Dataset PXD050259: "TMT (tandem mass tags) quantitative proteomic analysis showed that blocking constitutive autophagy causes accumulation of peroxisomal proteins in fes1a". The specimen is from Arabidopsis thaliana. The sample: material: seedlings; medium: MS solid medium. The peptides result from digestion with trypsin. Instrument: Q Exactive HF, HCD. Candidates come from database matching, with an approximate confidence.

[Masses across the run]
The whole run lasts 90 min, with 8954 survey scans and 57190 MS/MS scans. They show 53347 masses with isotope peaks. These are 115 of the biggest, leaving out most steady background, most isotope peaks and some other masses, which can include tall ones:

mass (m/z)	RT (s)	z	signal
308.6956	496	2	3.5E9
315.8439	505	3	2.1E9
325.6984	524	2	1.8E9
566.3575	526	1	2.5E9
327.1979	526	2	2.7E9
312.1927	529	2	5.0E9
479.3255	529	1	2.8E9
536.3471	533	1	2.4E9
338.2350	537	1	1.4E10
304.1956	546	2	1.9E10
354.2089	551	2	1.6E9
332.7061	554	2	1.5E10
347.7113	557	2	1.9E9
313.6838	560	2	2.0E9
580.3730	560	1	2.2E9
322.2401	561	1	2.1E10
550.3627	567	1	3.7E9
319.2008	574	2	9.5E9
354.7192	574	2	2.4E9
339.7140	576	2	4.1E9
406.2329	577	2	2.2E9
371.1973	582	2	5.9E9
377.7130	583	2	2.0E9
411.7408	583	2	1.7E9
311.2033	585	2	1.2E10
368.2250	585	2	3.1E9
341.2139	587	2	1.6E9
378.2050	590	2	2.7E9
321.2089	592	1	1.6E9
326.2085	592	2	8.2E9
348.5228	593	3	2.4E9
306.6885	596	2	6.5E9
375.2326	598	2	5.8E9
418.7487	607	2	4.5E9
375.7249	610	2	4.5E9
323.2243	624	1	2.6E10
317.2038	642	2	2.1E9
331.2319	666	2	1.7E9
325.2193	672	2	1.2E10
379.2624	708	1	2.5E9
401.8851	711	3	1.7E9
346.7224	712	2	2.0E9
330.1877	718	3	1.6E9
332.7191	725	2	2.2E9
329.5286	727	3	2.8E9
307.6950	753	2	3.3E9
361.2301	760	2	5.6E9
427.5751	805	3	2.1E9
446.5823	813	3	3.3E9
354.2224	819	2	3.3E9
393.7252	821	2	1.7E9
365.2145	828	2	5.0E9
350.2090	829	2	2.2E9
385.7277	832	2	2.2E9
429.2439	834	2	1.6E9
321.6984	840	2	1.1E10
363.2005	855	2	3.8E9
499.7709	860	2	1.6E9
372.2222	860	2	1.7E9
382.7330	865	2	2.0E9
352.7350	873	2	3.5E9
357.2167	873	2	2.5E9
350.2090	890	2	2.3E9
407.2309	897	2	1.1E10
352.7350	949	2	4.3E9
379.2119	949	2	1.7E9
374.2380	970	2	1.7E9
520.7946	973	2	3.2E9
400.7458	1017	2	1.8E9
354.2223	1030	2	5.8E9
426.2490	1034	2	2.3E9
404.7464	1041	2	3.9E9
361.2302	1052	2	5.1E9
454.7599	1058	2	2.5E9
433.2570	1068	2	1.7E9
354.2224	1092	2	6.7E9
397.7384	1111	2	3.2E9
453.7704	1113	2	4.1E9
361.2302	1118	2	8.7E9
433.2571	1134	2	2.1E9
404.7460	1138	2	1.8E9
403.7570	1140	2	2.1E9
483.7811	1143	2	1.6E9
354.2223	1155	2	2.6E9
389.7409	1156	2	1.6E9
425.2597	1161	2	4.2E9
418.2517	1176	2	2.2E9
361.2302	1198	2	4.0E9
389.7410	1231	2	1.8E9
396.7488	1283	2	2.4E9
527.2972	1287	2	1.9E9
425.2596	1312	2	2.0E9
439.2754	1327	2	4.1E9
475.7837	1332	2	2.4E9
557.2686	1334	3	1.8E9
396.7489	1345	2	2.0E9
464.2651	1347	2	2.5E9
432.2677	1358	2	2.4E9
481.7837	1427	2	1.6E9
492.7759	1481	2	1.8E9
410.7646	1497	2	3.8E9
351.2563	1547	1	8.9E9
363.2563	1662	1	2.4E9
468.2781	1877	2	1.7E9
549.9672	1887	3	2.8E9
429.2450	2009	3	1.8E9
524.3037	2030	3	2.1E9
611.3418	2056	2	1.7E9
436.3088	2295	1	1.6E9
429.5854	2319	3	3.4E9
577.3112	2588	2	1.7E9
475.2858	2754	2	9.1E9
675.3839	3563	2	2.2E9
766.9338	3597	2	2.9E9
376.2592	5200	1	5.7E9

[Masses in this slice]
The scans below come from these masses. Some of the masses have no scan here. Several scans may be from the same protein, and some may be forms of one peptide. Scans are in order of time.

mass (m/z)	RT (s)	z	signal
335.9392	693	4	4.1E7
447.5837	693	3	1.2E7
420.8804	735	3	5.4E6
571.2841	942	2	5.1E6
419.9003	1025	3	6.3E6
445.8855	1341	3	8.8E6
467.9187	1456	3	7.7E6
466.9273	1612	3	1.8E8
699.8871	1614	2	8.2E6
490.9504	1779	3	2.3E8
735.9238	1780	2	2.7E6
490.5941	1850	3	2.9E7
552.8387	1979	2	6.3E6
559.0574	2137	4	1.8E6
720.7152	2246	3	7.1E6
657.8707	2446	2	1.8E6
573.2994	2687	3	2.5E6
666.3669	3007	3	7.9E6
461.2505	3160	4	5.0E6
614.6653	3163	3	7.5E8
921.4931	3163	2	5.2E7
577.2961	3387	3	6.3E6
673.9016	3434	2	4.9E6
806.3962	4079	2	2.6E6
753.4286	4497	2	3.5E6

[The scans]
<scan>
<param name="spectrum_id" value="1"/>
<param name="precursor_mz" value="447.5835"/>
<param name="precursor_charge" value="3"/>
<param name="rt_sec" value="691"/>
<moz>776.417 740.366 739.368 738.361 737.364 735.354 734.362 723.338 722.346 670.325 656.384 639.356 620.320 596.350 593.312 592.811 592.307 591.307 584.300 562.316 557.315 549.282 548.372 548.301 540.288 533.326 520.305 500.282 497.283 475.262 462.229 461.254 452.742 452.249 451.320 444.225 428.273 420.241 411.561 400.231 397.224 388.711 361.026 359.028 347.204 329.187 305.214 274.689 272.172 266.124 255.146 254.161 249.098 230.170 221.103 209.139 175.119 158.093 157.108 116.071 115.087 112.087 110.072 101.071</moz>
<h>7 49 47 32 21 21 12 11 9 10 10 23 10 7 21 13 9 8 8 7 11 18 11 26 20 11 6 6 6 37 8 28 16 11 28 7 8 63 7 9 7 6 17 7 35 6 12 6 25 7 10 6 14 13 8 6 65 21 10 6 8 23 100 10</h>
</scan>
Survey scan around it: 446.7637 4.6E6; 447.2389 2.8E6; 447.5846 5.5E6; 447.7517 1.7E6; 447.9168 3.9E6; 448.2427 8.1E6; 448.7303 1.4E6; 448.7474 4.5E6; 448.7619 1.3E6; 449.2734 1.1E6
Peak labels:
175.119  y1+
272.172  y2+
428.273  y3+
557.315  y4+
656.384  y5+
397.224  y6++
461.254  y7++
420.241  b1+
548.301  b2+
157.108  y1-H2O+
158.093  y1-NH3+
254.161  y2-H2O+
255.146  y2-NH3+
540.288  y4-NH3+
639.356  y5-NH3+
776.417  y6-NH3+
388.711  y6-NH3++
452.249  y7-H2O++
452.742  y7-NH3++
520.305  a2+
266.124  int. QH
101.071  imm(Q)
110.072  imm(H)
112.087  imm(R-NH3)
305.214  cleaved tag
Peptide: (+304.21)-DQHVERPR 99%

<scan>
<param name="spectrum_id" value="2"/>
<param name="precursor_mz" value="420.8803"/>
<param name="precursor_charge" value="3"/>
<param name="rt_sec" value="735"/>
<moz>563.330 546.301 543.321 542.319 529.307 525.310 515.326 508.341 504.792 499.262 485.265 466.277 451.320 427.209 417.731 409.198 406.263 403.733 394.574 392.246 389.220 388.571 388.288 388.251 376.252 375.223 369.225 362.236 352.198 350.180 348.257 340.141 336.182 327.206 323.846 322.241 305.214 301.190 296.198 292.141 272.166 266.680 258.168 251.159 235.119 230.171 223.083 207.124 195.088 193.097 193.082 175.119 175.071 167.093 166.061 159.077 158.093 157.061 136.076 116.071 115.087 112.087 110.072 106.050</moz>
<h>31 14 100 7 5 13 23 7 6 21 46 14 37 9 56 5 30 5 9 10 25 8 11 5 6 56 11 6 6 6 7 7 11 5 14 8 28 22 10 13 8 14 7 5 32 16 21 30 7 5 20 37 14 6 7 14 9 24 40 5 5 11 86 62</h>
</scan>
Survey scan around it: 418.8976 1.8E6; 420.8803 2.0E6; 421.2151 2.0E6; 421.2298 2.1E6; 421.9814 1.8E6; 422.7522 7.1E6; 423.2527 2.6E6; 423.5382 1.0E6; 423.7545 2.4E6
Peak labels:
106.050  y1+
193.082  y2+
406.263  b1+
543.321  b2+
272.166  b2++
389.220  b4++
417.731  b5++
499.262  b6++
175.071  y2-H2O+
525.310  b2-H2O+
515.326  a2+
159.077  int. AS
167.093  int. HG-CO
195.088  int. HG
207.124  int. HP-CO
235.119  int. HP
292.141  int. PHG
110.072  imm(H)
136.076  imm(Y)
305.214  cleaved tag
Peptide: (+304.21)-THPHGYASS 99%

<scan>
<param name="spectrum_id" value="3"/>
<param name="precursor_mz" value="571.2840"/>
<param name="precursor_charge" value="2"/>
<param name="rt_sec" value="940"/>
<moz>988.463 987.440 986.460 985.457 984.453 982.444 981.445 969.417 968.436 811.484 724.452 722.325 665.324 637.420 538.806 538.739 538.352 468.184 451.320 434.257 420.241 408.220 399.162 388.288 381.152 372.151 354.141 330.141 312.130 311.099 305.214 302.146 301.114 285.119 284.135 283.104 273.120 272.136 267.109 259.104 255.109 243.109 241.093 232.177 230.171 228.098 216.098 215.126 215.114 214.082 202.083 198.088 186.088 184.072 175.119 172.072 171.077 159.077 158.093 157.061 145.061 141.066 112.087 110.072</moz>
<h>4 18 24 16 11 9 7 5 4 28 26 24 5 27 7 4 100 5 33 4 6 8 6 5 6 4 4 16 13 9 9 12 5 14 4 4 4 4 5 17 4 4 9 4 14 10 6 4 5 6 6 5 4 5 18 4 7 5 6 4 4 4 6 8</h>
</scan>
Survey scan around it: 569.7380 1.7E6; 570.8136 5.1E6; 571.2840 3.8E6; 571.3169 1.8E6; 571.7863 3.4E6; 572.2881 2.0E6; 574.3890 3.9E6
Peak labels:
175.119  y1+
722.325  y6+
420.241  b1+
665.324  b3+
158.093  y1-NH3+
272.136  y2-NH3+
112.087  imm(R-NH3)
305.214  cleaved tag
Peptide: (+304.21)-DMNTSNR 85%

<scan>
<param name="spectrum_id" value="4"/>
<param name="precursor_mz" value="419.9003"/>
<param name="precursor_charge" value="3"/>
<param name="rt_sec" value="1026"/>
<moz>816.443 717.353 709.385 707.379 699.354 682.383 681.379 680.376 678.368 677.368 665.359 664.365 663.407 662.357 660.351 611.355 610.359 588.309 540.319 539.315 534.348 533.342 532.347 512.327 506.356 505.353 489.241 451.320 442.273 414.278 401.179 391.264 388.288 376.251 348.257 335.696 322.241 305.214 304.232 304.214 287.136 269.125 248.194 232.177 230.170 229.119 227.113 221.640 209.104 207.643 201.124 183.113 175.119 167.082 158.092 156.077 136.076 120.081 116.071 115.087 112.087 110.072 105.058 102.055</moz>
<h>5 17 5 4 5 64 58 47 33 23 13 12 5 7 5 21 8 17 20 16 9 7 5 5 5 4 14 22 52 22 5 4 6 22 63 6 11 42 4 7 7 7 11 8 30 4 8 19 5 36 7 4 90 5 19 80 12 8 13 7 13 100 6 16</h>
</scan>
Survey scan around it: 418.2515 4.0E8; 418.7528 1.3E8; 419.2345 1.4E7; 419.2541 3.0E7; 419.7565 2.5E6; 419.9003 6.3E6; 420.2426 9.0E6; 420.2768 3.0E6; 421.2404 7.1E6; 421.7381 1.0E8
Peak labels:
175.119  y1+
489.241  y4+
588.309  y5+
717.353  y6+
442.273  b1+
221.640  b1++
335.696  b3++
158.092  y1-NH3+
287.136  y2-NH3+
401.179  y3-NH3+
414.278  a1+
102.055  imm(E)
110.072  imm(H)
112.087  imm(R-NH3)
305.214  cleaved tag
Peptide: (+304.21)-HVEVANER 99%

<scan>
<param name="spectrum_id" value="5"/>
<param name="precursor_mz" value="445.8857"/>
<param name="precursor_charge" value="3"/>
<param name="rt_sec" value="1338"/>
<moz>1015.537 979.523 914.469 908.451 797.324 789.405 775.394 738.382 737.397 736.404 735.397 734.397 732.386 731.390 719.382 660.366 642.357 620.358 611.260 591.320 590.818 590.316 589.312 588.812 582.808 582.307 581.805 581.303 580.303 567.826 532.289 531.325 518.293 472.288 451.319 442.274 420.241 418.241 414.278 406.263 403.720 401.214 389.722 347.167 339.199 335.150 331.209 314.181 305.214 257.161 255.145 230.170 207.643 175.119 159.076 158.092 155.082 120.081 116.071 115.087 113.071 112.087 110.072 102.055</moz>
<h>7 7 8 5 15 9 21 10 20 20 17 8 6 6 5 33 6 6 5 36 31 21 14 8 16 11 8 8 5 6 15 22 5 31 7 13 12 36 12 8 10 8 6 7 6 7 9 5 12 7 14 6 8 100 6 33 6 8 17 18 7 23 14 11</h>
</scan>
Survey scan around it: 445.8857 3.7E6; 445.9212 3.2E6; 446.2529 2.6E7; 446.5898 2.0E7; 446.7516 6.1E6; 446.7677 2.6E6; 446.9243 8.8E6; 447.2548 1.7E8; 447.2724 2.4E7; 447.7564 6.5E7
Peak labels:
175.119  y1+
335.150  y2+
611.260  y4+
797.324  y6+
442.274  b1+
158.092  y1-NH3+
414.278  a1+
102.055  imm(E)
110.072  imm(H)
112.087  imm(R-NH3)
120.081  imm(F)
305.214  cleaved tag
Peptide: (+304.21)-HPGEFEC(+57.02)R 98%

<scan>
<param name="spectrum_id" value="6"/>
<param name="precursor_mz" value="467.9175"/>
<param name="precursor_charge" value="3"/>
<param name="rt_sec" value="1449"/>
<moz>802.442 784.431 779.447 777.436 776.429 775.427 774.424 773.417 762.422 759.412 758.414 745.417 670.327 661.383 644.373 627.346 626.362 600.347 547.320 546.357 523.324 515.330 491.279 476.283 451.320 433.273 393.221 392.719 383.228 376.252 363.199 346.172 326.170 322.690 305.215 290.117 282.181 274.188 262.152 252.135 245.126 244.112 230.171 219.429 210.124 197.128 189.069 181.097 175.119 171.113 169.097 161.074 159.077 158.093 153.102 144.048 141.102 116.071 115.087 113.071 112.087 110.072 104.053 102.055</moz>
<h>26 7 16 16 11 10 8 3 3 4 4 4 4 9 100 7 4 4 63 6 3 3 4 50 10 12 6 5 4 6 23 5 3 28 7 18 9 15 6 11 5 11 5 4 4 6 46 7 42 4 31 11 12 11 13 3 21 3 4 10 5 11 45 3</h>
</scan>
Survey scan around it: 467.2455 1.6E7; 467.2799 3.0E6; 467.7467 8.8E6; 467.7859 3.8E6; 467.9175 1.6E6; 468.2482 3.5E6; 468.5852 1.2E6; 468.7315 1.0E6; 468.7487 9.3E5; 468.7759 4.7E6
Peak labels:
175.119  y1+
274.188  y2+
670.327  y6+
376.252  b1+
433.273  b2+
546.357  b3+
661.383  b4+
158.093  y1-NH3+
110.072  imm(H)
112.087  imm(R-NH3)
305.215  cleaved tag
Peptide: (+304.21)-AGLDASGHDVR 90%

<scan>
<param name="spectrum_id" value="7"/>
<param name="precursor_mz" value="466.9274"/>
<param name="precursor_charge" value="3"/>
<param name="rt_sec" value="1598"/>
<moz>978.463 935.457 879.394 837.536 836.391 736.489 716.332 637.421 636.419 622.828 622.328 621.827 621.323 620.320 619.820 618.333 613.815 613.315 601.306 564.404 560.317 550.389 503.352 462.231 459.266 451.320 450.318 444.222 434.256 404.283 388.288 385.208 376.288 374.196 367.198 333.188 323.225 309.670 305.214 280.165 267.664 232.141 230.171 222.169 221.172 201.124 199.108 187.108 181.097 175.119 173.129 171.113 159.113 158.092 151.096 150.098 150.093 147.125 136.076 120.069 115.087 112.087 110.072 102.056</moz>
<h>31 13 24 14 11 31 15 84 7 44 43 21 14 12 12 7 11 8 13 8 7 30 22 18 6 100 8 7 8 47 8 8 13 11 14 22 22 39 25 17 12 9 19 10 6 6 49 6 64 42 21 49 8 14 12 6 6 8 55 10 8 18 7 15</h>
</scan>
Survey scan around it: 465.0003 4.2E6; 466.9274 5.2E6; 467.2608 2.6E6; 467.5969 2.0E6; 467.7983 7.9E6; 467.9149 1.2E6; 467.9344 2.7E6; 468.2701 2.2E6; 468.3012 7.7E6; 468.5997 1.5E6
Peak labels:
175.119  y1+
232.141  y2+
333.188  y3+
462.231  y4+
618.333  y5+
309.670  y5++
404.283  b1+
503.352  b2+
158.092  y1-NH3+
444.222  y4-H2O+
601.306  y5-NH3+
716.332  y6-NH3+
879.394  y7-NH3+
978.463  y8-NH3+
376.288  a1+
102.056  imm(E)
112.087  imm(R-NH3)
136.076  imm(Y)
305.214  cleaved tag
Peptide: (+304.21)-VVYDRETGR 99%

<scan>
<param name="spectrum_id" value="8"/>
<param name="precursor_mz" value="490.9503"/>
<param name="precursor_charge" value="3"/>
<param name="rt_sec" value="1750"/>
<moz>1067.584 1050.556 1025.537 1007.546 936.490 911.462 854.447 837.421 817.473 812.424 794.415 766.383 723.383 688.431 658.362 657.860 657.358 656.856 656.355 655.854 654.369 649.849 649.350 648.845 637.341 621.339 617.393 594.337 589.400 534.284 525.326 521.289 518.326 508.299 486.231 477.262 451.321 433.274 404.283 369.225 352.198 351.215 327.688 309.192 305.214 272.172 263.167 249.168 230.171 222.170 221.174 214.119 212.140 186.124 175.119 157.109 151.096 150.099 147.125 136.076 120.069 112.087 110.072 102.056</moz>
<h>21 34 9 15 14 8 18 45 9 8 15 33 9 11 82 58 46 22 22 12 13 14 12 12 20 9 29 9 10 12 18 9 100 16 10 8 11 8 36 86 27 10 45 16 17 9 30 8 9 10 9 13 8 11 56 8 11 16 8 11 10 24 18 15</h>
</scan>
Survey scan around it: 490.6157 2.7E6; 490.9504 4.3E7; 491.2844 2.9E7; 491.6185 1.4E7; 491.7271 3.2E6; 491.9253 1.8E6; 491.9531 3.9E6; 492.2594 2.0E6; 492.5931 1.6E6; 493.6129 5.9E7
Peak labels:
175.119  y1+
272.172  y2+
369.225  y3+
525.326  y4+
263.167  y4++
654.369  y5+
327.688  y5++
854.447  y7+
477.262  y8++
534.284  y9++
404.283  b1+
518.326  b2+
617.393  b3+
688.431  b4+
817.473  b5+
157.109  y1-H2O+
351.215  y3-H2O+
352.198  y3-NH3+
508.299  y4-NH3+
637.341  y5-NH3+
766.383  y6-NH3+
837.421  y7-NH3+
936.490  y8-NH3+
589.400  a3+
186.124  int. NV-CO
214.119  int. NV
486.231  int. AEER
102.056  imm(E)
112.087  imm(R-NH3)
305.214  cleaved tag
Peptide: (+304.21)-VNVAEERPPR 99%

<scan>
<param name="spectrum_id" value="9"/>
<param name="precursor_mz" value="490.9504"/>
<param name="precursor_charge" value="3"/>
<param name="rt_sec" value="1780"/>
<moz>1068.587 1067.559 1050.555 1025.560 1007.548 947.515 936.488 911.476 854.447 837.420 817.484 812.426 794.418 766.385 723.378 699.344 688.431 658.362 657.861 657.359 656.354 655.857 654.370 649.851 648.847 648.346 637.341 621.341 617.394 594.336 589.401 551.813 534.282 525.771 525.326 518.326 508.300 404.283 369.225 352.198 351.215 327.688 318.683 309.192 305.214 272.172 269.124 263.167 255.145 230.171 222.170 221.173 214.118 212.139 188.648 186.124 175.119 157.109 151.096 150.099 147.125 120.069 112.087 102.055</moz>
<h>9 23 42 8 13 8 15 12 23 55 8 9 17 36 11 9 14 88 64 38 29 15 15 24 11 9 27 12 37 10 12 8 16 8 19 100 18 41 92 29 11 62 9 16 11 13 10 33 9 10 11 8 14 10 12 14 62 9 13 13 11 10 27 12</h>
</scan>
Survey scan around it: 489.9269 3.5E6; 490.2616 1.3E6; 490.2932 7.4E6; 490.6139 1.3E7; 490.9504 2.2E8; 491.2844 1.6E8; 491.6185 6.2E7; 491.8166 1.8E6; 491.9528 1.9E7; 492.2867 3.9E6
Same precursor as scan 8. Recurring here: scan 8's y2+, y3+, y4+, y4++, y5+, y5++, y7+ and y9++.
Peak labels:
175.119  y1+
272.172  y2+
369.225  y3+
525.326  y4+
263.167  y4++
654.370  y5+
327.688  y5++
854.447  y7+
1067.559  y9+
534.282  y9++
404.283  b1+
518.326  b2+
617.394  b3+
688.431  b4+
551.813  b7++
157.109  y1-H2O+
255.145  y2-NH3+
351.215  y3-H2O+
352.198  y3-NH3+
508.300  y4-NH3+
637.341  y5-NH3+
318.683  y5-H2O++
766.385  y6-NH3+
837.420  y7-NH3+
936.488  y8-NH3+
525.771  y9-NH3++
589.401  a3+
186.124  int. NV-CO
214.118  int. NV
102.055  imm(E)
112.087  imm(R-NH3)
305.214  cleaved tag
Peptide: (+304.21)-VNVAEERPPR 99%

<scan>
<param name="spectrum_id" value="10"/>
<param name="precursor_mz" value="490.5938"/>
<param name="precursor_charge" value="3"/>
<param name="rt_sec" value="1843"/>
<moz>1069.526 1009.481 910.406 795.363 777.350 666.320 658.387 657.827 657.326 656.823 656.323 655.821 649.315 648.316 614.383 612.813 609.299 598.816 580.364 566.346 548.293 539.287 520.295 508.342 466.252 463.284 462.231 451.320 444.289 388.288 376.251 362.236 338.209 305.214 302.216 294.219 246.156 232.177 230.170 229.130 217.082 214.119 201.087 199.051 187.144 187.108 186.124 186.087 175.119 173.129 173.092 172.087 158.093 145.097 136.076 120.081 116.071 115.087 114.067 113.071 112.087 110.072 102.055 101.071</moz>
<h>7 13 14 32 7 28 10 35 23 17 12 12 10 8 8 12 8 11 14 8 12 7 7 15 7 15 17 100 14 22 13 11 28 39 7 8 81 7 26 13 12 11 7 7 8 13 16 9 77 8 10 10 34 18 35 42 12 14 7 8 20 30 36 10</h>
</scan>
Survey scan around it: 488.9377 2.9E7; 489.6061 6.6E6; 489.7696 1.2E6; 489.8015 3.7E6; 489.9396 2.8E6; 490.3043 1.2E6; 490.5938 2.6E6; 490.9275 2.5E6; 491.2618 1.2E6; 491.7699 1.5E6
Peak labels:
175.119  y1+
246.156  y2+
462.231  y4+
609.299  y5+
666.320  y6+
795.363  y7+
338.209  b3++
548.293  b7++
612.813  b8++
158.093  y1-NH3+
229.130  y2-NH3+
648.316  y6-H2O+
777.350  y7-H2O+
658.387  b3-NH3+
539.287  b7-H2O++
102.055  imm(E)
112.087  imm(R-NH3)
120.081  imm(F)
305.214  cleaved tag
Peptide: (+304.21)-RVDEGFSEAR 99%

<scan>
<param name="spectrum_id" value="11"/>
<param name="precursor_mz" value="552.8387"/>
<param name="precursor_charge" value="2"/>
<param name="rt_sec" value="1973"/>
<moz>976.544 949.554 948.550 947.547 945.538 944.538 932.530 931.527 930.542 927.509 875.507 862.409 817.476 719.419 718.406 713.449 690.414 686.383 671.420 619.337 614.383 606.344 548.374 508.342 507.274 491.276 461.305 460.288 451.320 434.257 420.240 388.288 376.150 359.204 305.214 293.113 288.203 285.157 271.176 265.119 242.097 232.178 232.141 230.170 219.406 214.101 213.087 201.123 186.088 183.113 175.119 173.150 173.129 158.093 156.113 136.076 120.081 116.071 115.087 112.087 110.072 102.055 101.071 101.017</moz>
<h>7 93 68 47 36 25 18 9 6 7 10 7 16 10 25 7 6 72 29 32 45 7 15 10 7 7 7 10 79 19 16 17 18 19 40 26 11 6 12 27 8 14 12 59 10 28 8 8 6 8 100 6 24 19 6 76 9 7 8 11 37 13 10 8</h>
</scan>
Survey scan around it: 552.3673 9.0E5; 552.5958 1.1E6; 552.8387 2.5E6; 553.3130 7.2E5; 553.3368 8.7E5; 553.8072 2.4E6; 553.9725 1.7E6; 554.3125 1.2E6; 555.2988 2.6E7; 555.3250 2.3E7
Peak labels:
175.119  y1+
288.203  y2+
671.420  y6+
434.257  b1+
491.276  b2+
619.337  b3+
718.406  b4+
817.476  b5+
158.093  y1-NH3+
271.176  y2-NH3+
690.414  a4+
101.071  imm(Q)
102.055  imm(E)
112.087  imm(R-NH3)
305.214  cleaved tag
Peptide: (+304.21)-EGQVVIR 98%

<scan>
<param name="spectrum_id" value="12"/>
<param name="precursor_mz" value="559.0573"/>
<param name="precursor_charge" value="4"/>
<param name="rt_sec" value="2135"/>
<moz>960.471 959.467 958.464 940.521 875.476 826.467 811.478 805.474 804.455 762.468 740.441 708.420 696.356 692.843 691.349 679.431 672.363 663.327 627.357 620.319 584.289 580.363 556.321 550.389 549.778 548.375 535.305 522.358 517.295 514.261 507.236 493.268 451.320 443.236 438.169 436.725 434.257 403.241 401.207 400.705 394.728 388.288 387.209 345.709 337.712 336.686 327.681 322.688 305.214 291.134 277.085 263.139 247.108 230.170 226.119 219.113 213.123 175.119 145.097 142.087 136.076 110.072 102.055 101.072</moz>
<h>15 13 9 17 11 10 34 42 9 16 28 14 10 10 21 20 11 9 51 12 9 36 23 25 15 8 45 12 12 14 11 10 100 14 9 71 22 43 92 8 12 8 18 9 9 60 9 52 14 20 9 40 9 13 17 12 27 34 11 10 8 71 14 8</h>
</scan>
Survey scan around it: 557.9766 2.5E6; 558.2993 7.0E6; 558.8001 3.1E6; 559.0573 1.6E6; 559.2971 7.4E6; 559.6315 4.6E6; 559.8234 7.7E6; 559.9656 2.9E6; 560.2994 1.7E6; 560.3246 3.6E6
Peak labels:
451.320  y1+
522.358  y2+
434.257  b1+
514.261  b6++
549.778  b7++
692.843  b10++
584.289  b8-H2O++
101.072  imm(Q)
102.055  imm(E)
110.072  imm(H)
305.214  cleaved tag
Peptide: (+304.21)-EQHEAQASQAVVEAK(+304.21) 90%
Probable second peptide in the scan: (+304.21)-ETHEAIAIAM(+15.99)NR (3+), giving y1+ 175.119, y4+ 507.236, b2+ 535.305, y5+ 620.319, b3+ 672.363, y8+ 875.476

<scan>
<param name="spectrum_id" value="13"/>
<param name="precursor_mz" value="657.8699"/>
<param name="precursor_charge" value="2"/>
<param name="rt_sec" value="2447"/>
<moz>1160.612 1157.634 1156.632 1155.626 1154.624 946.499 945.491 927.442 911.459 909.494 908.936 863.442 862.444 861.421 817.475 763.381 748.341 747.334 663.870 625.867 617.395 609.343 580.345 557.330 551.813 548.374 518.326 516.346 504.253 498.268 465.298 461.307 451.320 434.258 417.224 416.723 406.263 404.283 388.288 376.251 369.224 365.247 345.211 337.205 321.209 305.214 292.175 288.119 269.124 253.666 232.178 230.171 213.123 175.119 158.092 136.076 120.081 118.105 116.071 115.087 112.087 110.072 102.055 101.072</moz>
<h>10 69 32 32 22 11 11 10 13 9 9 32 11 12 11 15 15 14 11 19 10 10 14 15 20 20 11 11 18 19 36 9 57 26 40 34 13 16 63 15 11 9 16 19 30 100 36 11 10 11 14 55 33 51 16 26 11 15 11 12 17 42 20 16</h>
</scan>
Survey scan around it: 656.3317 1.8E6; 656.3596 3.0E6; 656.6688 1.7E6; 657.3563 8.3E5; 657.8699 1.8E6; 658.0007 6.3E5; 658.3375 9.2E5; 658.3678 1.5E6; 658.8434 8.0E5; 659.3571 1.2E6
Compared with scan 8, the neutral mass is about 156.10 Da lighter. The peaks in common include that scan's b1+, b2+, b3+ and b5+. Shifted by that mass: scan 8's y2+ to 116.071 (y1+ here), y3+ to 213.123 (y2+ here), y4+ to 369.224 (y3+ here), y5+ to 498.268 (y4+ here).
Peak labels:
116.071  y1+
213.123  y2+
369.224  y3+
498.268  y4+
911.459  y8+
404.283  b1+
518.326  b2+
617.395  b3+
817.475  b5+
551.813  b7++
102.055  imm(E)
112.087  imm(R-NH3)
305.214  cleaved tag
Peptide: (+304.21)-VNVAEERPP 90%

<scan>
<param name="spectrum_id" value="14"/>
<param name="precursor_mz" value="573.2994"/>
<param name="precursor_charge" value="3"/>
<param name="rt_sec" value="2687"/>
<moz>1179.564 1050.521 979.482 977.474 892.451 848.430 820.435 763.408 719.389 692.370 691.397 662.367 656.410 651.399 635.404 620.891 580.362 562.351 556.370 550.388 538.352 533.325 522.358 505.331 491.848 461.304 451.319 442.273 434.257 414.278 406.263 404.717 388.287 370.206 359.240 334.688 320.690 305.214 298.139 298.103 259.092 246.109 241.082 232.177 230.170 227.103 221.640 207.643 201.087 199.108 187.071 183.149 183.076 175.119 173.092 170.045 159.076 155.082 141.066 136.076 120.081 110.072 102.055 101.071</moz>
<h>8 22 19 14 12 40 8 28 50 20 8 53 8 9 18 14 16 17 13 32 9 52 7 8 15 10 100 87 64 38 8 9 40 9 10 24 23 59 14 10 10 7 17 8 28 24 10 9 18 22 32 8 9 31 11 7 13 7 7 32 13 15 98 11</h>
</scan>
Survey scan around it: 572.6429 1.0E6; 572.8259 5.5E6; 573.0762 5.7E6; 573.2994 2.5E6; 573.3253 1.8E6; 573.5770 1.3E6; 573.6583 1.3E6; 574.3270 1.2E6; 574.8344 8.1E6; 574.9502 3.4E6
Peak labels:
175.119  y1+
359.240  y3+
692.370  y6+
763.408  y7+
892.451  y8+
979.482  y9+
1050.521  y10+
1179.564  y11+
442.273  b1+
221.640  b1++
334.688  b3++
370.206  b4++
404.717  b5-H2O++
414.278  a1+
298.139  int. PEA
102.055  imm(E)
110.072  imm(H)
120.081  imm(F)
305.214  cleaved tag
Peptide: (+304.21)-HPEASEAGFEALR 99%
Probable second peptide in the scan: (+304.21)-EVEGEEAEEK(+304.21)VK(+304.21) (4+), giving y1+ 451.319, b2+ 533.325, y2+ 550.388, b3+ 662.367, b4+ 719.389, b5+ 848.430, b6+ 977.474

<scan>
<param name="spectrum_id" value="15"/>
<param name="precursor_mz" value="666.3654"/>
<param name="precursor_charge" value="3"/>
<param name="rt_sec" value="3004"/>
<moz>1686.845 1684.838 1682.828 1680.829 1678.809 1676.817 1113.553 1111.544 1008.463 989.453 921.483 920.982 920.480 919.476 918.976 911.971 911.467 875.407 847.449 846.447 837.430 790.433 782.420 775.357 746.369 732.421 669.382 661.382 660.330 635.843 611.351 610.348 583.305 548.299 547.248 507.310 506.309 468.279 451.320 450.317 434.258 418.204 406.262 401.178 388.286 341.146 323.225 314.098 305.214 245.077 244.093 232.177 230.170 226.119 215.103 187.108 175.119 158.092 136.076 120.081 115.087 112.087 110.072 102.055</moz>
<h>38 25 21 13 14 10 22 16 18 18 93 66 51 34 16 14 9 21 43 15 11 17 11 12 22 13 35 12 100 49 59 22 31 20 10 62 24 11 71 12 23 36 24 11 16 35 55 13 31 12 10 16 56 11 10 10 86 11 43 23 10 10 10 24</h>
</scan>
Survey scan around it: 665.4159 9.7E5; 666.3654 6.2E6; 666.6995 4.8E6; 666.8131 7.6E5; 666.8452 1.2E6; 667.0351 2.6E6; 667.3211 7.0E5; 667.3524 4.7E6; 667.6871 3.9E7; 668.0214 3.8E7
Peak labels:
175.119  y1+
418.204  y3+
547.248  y4+
660.330  y5+
775.357  y6+
782.420  y10++
434.258  b1+
548.299  b2+
661.382  b3+
790.433  b4+
669.382  b6++
158.092  y1-NH3+
401.178  y3-NH3+
406.262  a1+
102.055  imm(E)
112.087  imm(R-NH3)
305.214  cleaved tag
Peptide: (+304.21)-ENIEK(+304.21)DIENER 99%

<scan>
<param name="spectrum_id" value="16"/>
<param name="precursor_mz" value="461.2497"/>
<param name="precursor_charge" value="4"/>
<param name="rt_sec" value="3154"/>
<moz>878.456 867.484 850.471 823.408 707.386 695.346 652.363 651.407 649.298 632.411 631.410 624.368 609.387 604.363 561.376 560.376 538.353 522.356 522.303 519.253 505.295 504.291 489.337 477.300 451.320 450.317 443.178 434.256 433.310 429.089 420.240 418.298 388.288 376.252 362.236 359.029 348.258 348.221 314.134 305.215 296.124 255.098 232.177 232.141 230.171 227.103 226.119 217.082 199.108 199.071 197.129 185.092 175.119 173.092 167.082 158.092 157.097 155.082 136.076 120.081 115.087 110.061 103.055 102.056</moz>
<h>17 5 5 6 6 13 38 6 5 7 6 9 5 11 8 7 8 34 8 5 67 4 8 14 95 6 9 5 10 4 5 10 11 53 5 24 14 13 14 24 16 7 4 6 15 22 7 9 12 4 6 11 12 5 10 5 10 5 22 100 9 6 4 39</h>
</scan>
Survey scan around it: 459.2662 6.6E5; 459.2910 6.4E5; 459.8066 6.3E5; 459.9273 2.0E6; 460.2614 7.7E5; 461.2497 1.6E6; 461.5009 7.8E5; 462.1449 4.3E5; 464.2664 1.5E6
Peak labels:
451.320  y1+
522.356  y2+
651.407  y3+
376.252  b1+
505.295  b2+
652.363  b3+
878.456  b5+
433.310  y1-H2O+
348.258  a1+
477.300  a2+
624.368  a3+
157.097  int. PS-CO
167.082  int. PS-H2O
185.092  int. PS
199.071  int. SE-H2O
199.108  int. PE-CO
217.082  int. SE
227.103  int. PE
296.124  int. EPS-H2O
314.134  int. EPS
443.178  int. EPSE
102.056  imm(E)
120.081  imm(F)
305.215  cleaved tag
Peptide: (+304.21)-AEFPEPSEEAK(+304.21) 99%

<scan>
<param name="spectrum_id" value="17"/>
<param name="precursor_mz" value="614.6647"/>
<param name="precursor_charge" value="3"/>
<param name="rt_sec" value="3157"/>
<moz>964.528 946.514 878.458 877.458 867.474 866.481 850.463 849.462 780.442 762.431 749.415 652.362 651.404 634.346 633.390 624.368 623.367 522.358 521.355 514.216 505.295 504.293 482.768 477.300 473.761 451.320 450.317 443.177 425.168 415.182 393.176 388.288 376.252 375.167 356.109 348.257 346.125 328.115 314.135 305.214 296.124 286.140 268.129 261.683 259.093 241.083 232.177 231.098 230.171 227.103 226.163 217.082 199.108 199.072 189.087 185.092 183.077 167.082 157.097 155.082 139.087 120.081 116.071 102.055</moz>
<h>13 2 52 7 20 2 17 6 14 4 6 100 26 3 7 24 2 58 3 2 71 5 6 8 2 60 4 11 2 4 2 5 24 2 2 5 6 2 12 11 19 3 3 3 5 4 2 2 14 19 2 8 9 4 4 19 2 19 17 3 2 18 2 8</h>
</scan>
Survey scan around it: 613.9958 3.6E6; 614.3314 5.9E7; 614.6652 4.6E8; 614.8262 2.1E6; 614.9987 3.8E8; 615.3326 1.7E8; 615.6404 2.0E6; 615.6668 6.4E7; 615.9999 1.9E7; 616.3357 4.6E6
Same neutral mass as scan 16, at another charge and at about the same time. Recurring here: that scan's b1+, b2+, b3+, b5+, y1+, y2+ and y3+.
Peak labels:
451.320  y1+
226.163  y1++
522.358  y2+
261.683  y2++
651.404  y3+
780.442  y4+
867.474  y5+
964.528  y6+
482.768  y6++
376.252  b1+
505.295  b2+
652.362  b3+
749.415  b4+
878.458  b5+
633.390  y3-H2O+
762.431  y4-H2O+
849.462  y5-H2O+
946.514  y6-H2O+
473.761  y6-H2O++
634.346  b3-H2O+
348.257  a1+
477.300  a2+
624.368  a3+
850.463  a5+
157.097  int. PS-CO
167.082  int. PS-H2O
185.092  int. PS
189.087  int. SE-CO
199.072  int. SE-H2O
199.108  int. PE-CO
217.082  int. SE
227.103  int. PE
231.098  int. EE-CO
241.083  int. EE-H2O
259.093  int. EE
296.124  int. EPS-H2O
314.135  int. EPS
328.115  int. SEE-H2O
346.125  int. SEE
443.177  int. EPSE
514.216  int. PSEEA
102.055  imm(E)
120.081  imm(F)
305.214  cleaved tag
Peptide: (+304.21)-AEFPEPSEEAK(+304.21) 99%

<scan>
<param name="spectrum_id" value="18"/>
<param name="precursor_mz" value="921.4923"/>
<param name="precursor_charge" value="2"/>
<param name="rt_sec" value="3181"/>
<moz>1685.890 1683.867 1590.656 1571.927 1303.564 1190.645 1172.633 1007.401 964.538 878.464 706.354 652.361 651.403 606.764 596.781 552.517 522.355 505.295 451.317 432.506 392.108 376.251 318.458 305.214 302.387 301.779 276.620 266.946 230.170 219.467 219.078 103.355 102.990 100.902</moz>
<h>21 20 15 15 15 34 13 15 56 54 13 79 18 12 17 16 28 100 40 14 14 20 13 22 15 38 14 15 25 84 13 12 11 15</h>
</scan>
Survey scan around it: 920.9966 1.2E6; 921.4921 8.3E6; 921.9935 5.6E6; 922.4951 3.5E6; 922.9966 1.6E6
The same neutral mass as scan 16, at another charge and at about the same time. Shared peaks include that scan's b1+, b2+, b3+, b5+, y1+, y2+ and y3+.
Peak labels:
451.317  y1+
522.355  y2+
651.403  y3+
964.538  y6+
1190.645  y8+
376.251  b1+
505.295  b2+
652.361  b3+
878.464  b5+
1172.633  y8-H2O+
305.214  cleaved tag
Peptide: (+304.21)-AEFPEPSEEAK(+304.21) 99%

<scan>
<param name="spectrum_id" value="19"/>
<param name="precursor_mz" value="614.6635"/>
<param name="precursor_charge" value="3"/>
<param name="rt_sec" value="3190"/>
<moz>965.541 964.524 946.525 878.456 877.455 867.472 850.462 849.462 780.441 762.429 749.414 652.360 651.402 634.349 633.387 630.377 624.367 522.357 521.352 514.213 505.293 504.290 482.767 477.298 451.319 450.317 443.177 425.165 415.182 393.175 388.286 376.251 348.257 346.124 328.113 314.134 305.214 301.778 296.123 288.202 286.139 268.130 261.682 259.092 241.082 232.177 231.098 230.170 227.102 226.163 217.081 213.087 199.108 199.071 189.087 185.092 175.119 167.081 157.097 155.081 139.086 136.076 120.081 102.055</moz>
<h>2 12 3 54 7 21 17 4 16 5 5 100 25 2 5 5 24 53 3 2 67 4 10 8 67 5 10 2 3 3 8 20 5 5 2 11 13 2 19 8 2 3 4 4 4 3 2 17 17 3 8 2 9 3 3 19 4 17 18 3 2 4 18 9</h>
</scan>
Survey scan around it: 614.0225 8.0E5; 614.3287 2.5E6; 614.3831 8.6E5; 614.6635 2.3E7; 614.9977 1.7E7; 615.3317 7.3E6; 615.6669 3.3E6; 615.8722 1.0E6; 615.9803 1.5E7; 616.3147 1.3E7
The same neutral mass as scan 16, at another charge. Shared peaks include scan 16's b1+, b2+, b3+, b5+, y1+, y2+ and y3+.
Peak labels:
451.319  y1+
226.163  y1++
522.357  y2+
261.682  y2++
651.402  y3+
780.441  y4+
867.472  y5+
964.524  y6+
482.767  y6++
376.251  b1+
505.293  b2+
652.360  b3+
749.414  b4+
878.456  b5+
633.387  y3-H2O+
762.429  y4-H2O+
849.462  y5-H2O+
634.349  b3-H2O+
348.257  a1+
477.298  a2+
624.367  a3+
850.462  a5+
157.097  int. PS-CO
167.081  int. PS-H2O
185.092  int. PS
189.087  int. SE-CO
199.071  int. SE-H2O
199.108  int. PE-CO
217.081  int. SE
227.102  int. PE
231.098  int. EE-CO
241.082  int. EE-H2O
259.092  int. EE
296.123  int. EPS-H2O
314.134  int. EPS
328.113  int. SEE-H2O
346.124  int. SEE
443.177  int. EPSE
514.213  int. PSEEA
102.055  imm(E)
120.081  imm(F)
305.214  cleaved tag
Peptide: (+304.21)-AEFPEPSEEAK(+304.21) 99%

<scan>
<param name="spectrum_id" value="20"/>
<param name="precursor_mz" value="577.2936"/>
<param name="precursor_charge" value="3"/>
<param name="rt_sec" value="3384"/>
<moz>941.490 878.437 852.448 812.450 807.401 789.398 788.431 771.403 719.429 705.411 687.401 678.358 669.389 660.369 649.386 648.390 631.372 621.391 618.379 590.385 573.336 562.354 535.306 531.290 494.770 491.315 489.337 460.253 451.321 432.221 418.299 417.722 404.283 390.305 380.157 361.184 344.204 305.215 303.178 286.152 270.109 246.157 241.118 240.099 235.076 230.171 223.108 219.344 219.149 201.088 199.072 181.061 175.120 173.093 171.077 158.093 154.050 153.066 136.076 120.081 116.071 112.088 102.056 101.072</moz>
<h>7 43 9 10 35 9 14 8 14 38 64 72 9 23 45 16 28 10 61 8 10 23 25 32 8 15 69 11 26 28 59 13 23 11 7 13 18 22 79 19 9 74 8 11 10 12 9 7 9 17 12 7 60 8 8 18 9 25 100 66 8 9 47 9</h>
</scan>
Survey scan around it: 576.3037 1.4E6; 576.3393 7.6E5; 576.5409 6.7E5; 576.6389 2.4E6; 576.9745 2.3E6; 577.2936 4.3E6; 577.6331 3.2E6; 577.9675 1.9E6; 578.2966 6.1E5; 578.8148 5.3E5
Peak labels:
175.120  y1+
303.178  y2+
432.221  y3+
531.290  y4+
678.358  y5+
807.401  y6+
878.437  y7+
418.299  b1+
489.337  b2+
618.379  b3+
705.411  b4+
852.448  b5+
158.093  y1-NH3+
286.152  y2-NH3+
789.398  y6-H2O+
687.401  b4-H2O+
390.305  a1+
590.385  a3+
173.093  int. AE-CO
201.088  int. AE
235.076  int. SM(+15.99)
101.072  imm(Q)
102.056  imm(E)
112.088  imm(R-NH3)
120.081  imm(F)
305.215  cleaved tag
Peptide: (+304.21)-LAESM(+15.99)AEFVEQR 90%

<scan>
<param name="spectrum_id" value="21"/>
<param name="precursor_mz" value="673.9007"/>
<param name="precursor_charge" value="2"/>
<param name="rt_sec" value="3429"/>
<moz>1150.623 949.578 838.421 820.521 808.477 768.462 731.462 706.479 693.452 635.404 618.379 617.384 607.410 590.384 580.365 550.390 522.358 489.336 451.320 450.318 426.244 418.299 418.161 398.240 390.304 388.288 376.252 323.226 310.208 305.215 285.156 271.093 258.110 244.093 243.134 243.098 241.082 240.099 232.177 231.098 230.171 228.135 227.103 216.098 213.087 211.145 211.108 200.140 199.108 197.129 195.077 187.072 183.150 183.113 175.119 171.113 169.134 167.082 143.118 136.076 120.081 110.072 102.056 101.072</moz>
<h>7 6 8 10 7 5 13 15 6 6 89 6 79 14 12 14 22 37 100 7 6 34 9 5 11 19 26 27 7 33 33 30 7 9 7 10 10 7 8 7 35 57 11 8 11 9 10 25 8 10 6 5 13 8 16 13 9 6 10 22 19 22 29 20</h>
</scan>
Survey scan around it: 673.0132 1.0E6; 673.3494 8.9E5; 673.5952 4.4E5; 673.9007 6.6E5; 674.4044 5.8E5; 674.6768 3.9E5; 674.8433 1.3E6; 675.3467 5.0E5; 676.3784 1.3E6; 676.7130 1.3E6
Peak labels:
451.320  y1+
550.390  y2+
607.410  y3+
706.479  y4+
820.521  y5+
228.135  b2+
285.156  b3+
398.240  b4+
590.384  y3-NH3+
211.108  b2-NH3+
200.140  a2+
102.056  imm(E)
305.215  cleaved tag
Peptide: NLGLENVGVK(+304.21) 99%

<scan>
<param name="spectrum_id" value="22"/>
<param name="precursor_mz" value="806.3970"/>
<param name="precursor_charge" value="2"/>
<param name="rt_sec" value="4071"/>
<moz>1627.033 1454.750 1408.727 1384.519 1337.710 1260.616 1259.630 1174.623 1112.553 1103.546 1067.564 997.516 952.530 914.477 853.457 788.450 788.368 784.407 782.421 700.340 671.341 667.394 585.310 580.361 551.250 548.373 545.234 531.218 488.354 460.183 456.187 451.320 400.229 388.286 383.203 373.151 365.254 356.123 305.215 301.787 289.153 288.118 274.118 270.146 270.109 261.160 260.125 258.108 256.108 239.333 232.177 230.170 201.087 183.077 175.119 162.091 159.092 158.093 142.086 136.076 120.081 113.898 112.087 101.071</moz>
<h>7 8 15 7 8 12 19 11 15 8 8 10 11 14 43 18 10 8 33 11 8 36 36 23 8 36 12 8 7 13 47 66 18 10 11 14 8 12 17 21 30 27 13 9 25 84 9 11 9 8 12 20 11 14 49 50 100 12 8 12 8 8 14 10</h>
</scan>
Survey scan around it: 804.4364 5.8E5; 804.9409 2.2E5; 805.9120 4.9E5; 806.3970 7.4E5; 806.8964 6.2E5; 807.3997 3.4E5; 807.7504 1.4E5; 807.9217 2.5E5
Peak labels:
451.320  y1+
580.361  y2+
667.394  y3+
782.421  y4+
853.457  y5+
952.530  y6+
201.087  b2+
288.118  b3+
545.234  b5+
183.077  b2-H2O+
270.109  b3-H2O+
456.187  b4-H2O+
260.125  a3+
373.151  int. WAD
460.183  int. SWAD
159.092  imm(W)
305.215  cleaved tag
Peptide: (+42.01)-SASWADVADSEK(+304.21) 99%

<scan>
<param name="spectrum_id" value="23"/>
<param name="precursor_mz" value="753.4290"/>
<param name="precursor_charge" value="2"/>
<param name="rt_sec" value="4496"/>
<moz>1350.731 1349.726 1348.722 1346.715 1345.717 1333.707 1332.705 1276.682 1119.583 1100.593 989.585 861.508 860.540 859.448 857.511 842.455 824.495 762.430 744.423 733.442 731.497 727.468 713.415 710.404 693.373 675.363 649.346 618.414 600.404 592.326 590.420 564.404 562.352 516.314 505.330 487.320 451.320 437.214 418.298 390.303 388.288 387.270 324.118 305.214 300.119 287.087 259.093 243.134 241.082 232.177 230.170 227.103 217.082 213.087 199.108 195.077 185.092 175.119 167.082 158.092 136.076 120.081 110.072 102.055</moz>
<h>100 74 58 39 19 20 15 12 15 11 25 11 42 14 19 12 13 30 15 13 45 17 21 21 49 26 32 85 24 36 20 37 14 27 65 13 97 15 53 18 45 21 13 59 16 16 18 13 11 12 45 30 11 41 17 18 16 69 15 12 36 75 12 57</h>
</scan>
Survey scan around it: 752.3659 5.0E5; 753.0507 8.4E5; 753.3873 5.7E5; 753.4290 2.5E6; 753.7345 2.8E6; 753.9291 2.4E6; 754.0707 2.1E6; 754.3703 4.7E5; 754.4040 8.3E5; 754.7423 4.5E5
Peak labels:
175.119  y1+
387.270  y3+
516.314  y4+
744.423  y6+
857.511  y7+
1100.593  y9+
649.346  b3+
762.430  b4+
861.508  b5+
1119.583  b7+
158.092  y1-NH3+
102.055  imm(E)
305.214  cleaved tag
Peptide: (+304.21)-TNEIVEELVR 90%

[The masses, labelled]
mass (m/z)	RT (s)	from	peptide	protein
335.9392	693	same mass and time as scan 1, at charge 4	(+304.21)-DQHVERPR	RH11
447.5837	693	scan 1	(+304.21)-DQHVERPR	RH11
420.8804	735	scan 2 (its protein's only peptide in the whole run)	(+304.21)-THPHGYASS	At4g20460 (rests on one peptide)
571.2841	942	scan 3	(+304.21)-DMNTSNR	F21J9.22 (Q9FYK8)
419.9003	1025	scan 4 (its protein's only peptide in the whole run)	(+304.21)-HVEVANER	PEL1 (rests on one peptide)
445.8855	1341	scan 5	(+304.21)-HPGEFEC(+57.02)R	hypothetical protein (A0A7G2ESW9)
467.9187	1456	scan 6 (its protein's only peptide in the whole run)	(+304.21)-AGLDASGHDVR	Mitochondrial glycoprotein family protein (A0A178UXL6) (rests on one peptide)
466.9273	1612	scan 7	(+304.21)-VVYDRETGR	CP31A
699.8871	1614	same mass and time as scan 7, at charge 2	(+304.21)-VVYDRETGR	CP31A
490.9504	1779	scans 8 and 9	(+304.21)-VNVAEERPPR	CP31A
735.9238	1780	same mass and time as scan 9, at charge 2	(+304.21)-VNVAEERPPR	CP31A
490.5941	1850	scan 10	(+304.21)-RVDEGFSEAR	hypothetical protein (A0A7G2ESW9)
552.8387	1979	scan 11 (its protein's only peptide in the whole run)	(+304.21)-EGQVVIR	ER membrane protein complex subunit 3 (Q9SU27) (rests on one peptide)
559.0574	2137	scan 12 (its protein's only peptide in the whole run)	(+304.21)-EQHEAQASQAVVEAK(+304.21)	F20D22.10 (rests on one peptide)
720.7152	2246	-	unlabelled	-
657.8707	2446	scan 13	(+304.21)-VNVAEERPP	CP31A
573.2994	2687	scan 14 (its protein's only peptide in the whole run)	(+304.21)-HPEASEAGFEALR	GNL1 (rests on one peptide)
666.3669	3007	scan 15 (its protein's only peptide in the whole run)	(+304.21)-ENIEK(+304.21)DIENER	CDC48E (rests on one peptide)
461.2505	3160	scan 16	(+304.21)-AEFPEPSEEAK(+304.21)	CP31A
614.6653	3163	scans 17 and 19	(+304.21)-AEFPEPSEEAK(+304.21)	CP31A
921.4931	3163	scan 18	(+304.21)-AEFPEPSEEAK(+304.21)	CP31A
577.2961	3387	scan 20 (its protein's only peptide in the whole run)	(+304.21)-LAESM(+15.99)AEFVEQR	OST3B (rests on one peptide)
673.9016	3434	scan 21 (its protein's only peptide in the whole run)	NLGLENVGVK(+304.21)	EMB2360 (rests on one peptide)
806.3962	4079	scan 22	(+42.01)-SASWADVADSEK(+304.21)	RH11
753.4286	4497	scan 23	(+304.21)-TNEIVEELVR	F21J9.22 (Q9FYK8)

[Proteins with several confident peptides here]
- Scans 1 and 22: 2 peptides of DEAD-box ATP-dependent RNA helicase 11 (RH11, Q8LA13). These scans cover residues 2-13 and 216-223 of its 612 residues.
- Scans 3 and 23: 2 peptides of F21J9.22 (Q9FYK8). These scans cover residues 177-186 and 738-744 of its 782 residues.
- Scans 5 and 10: 2 peptides of hypothetical protein (AT9943_LOCUS13300, A0A7G2ESW9). These scans cover residues 83-92 and 287-294 of its 699 residues.
- Scans 7, 8, 9, 13, 16, 17, 18 and 19: 4 peptides of 31 kDa ribonucleoprotein, chloroplastic (CP31A, Q04836). These scans cover residues 141-151, 275-283 and 317-326 of its 329 residues.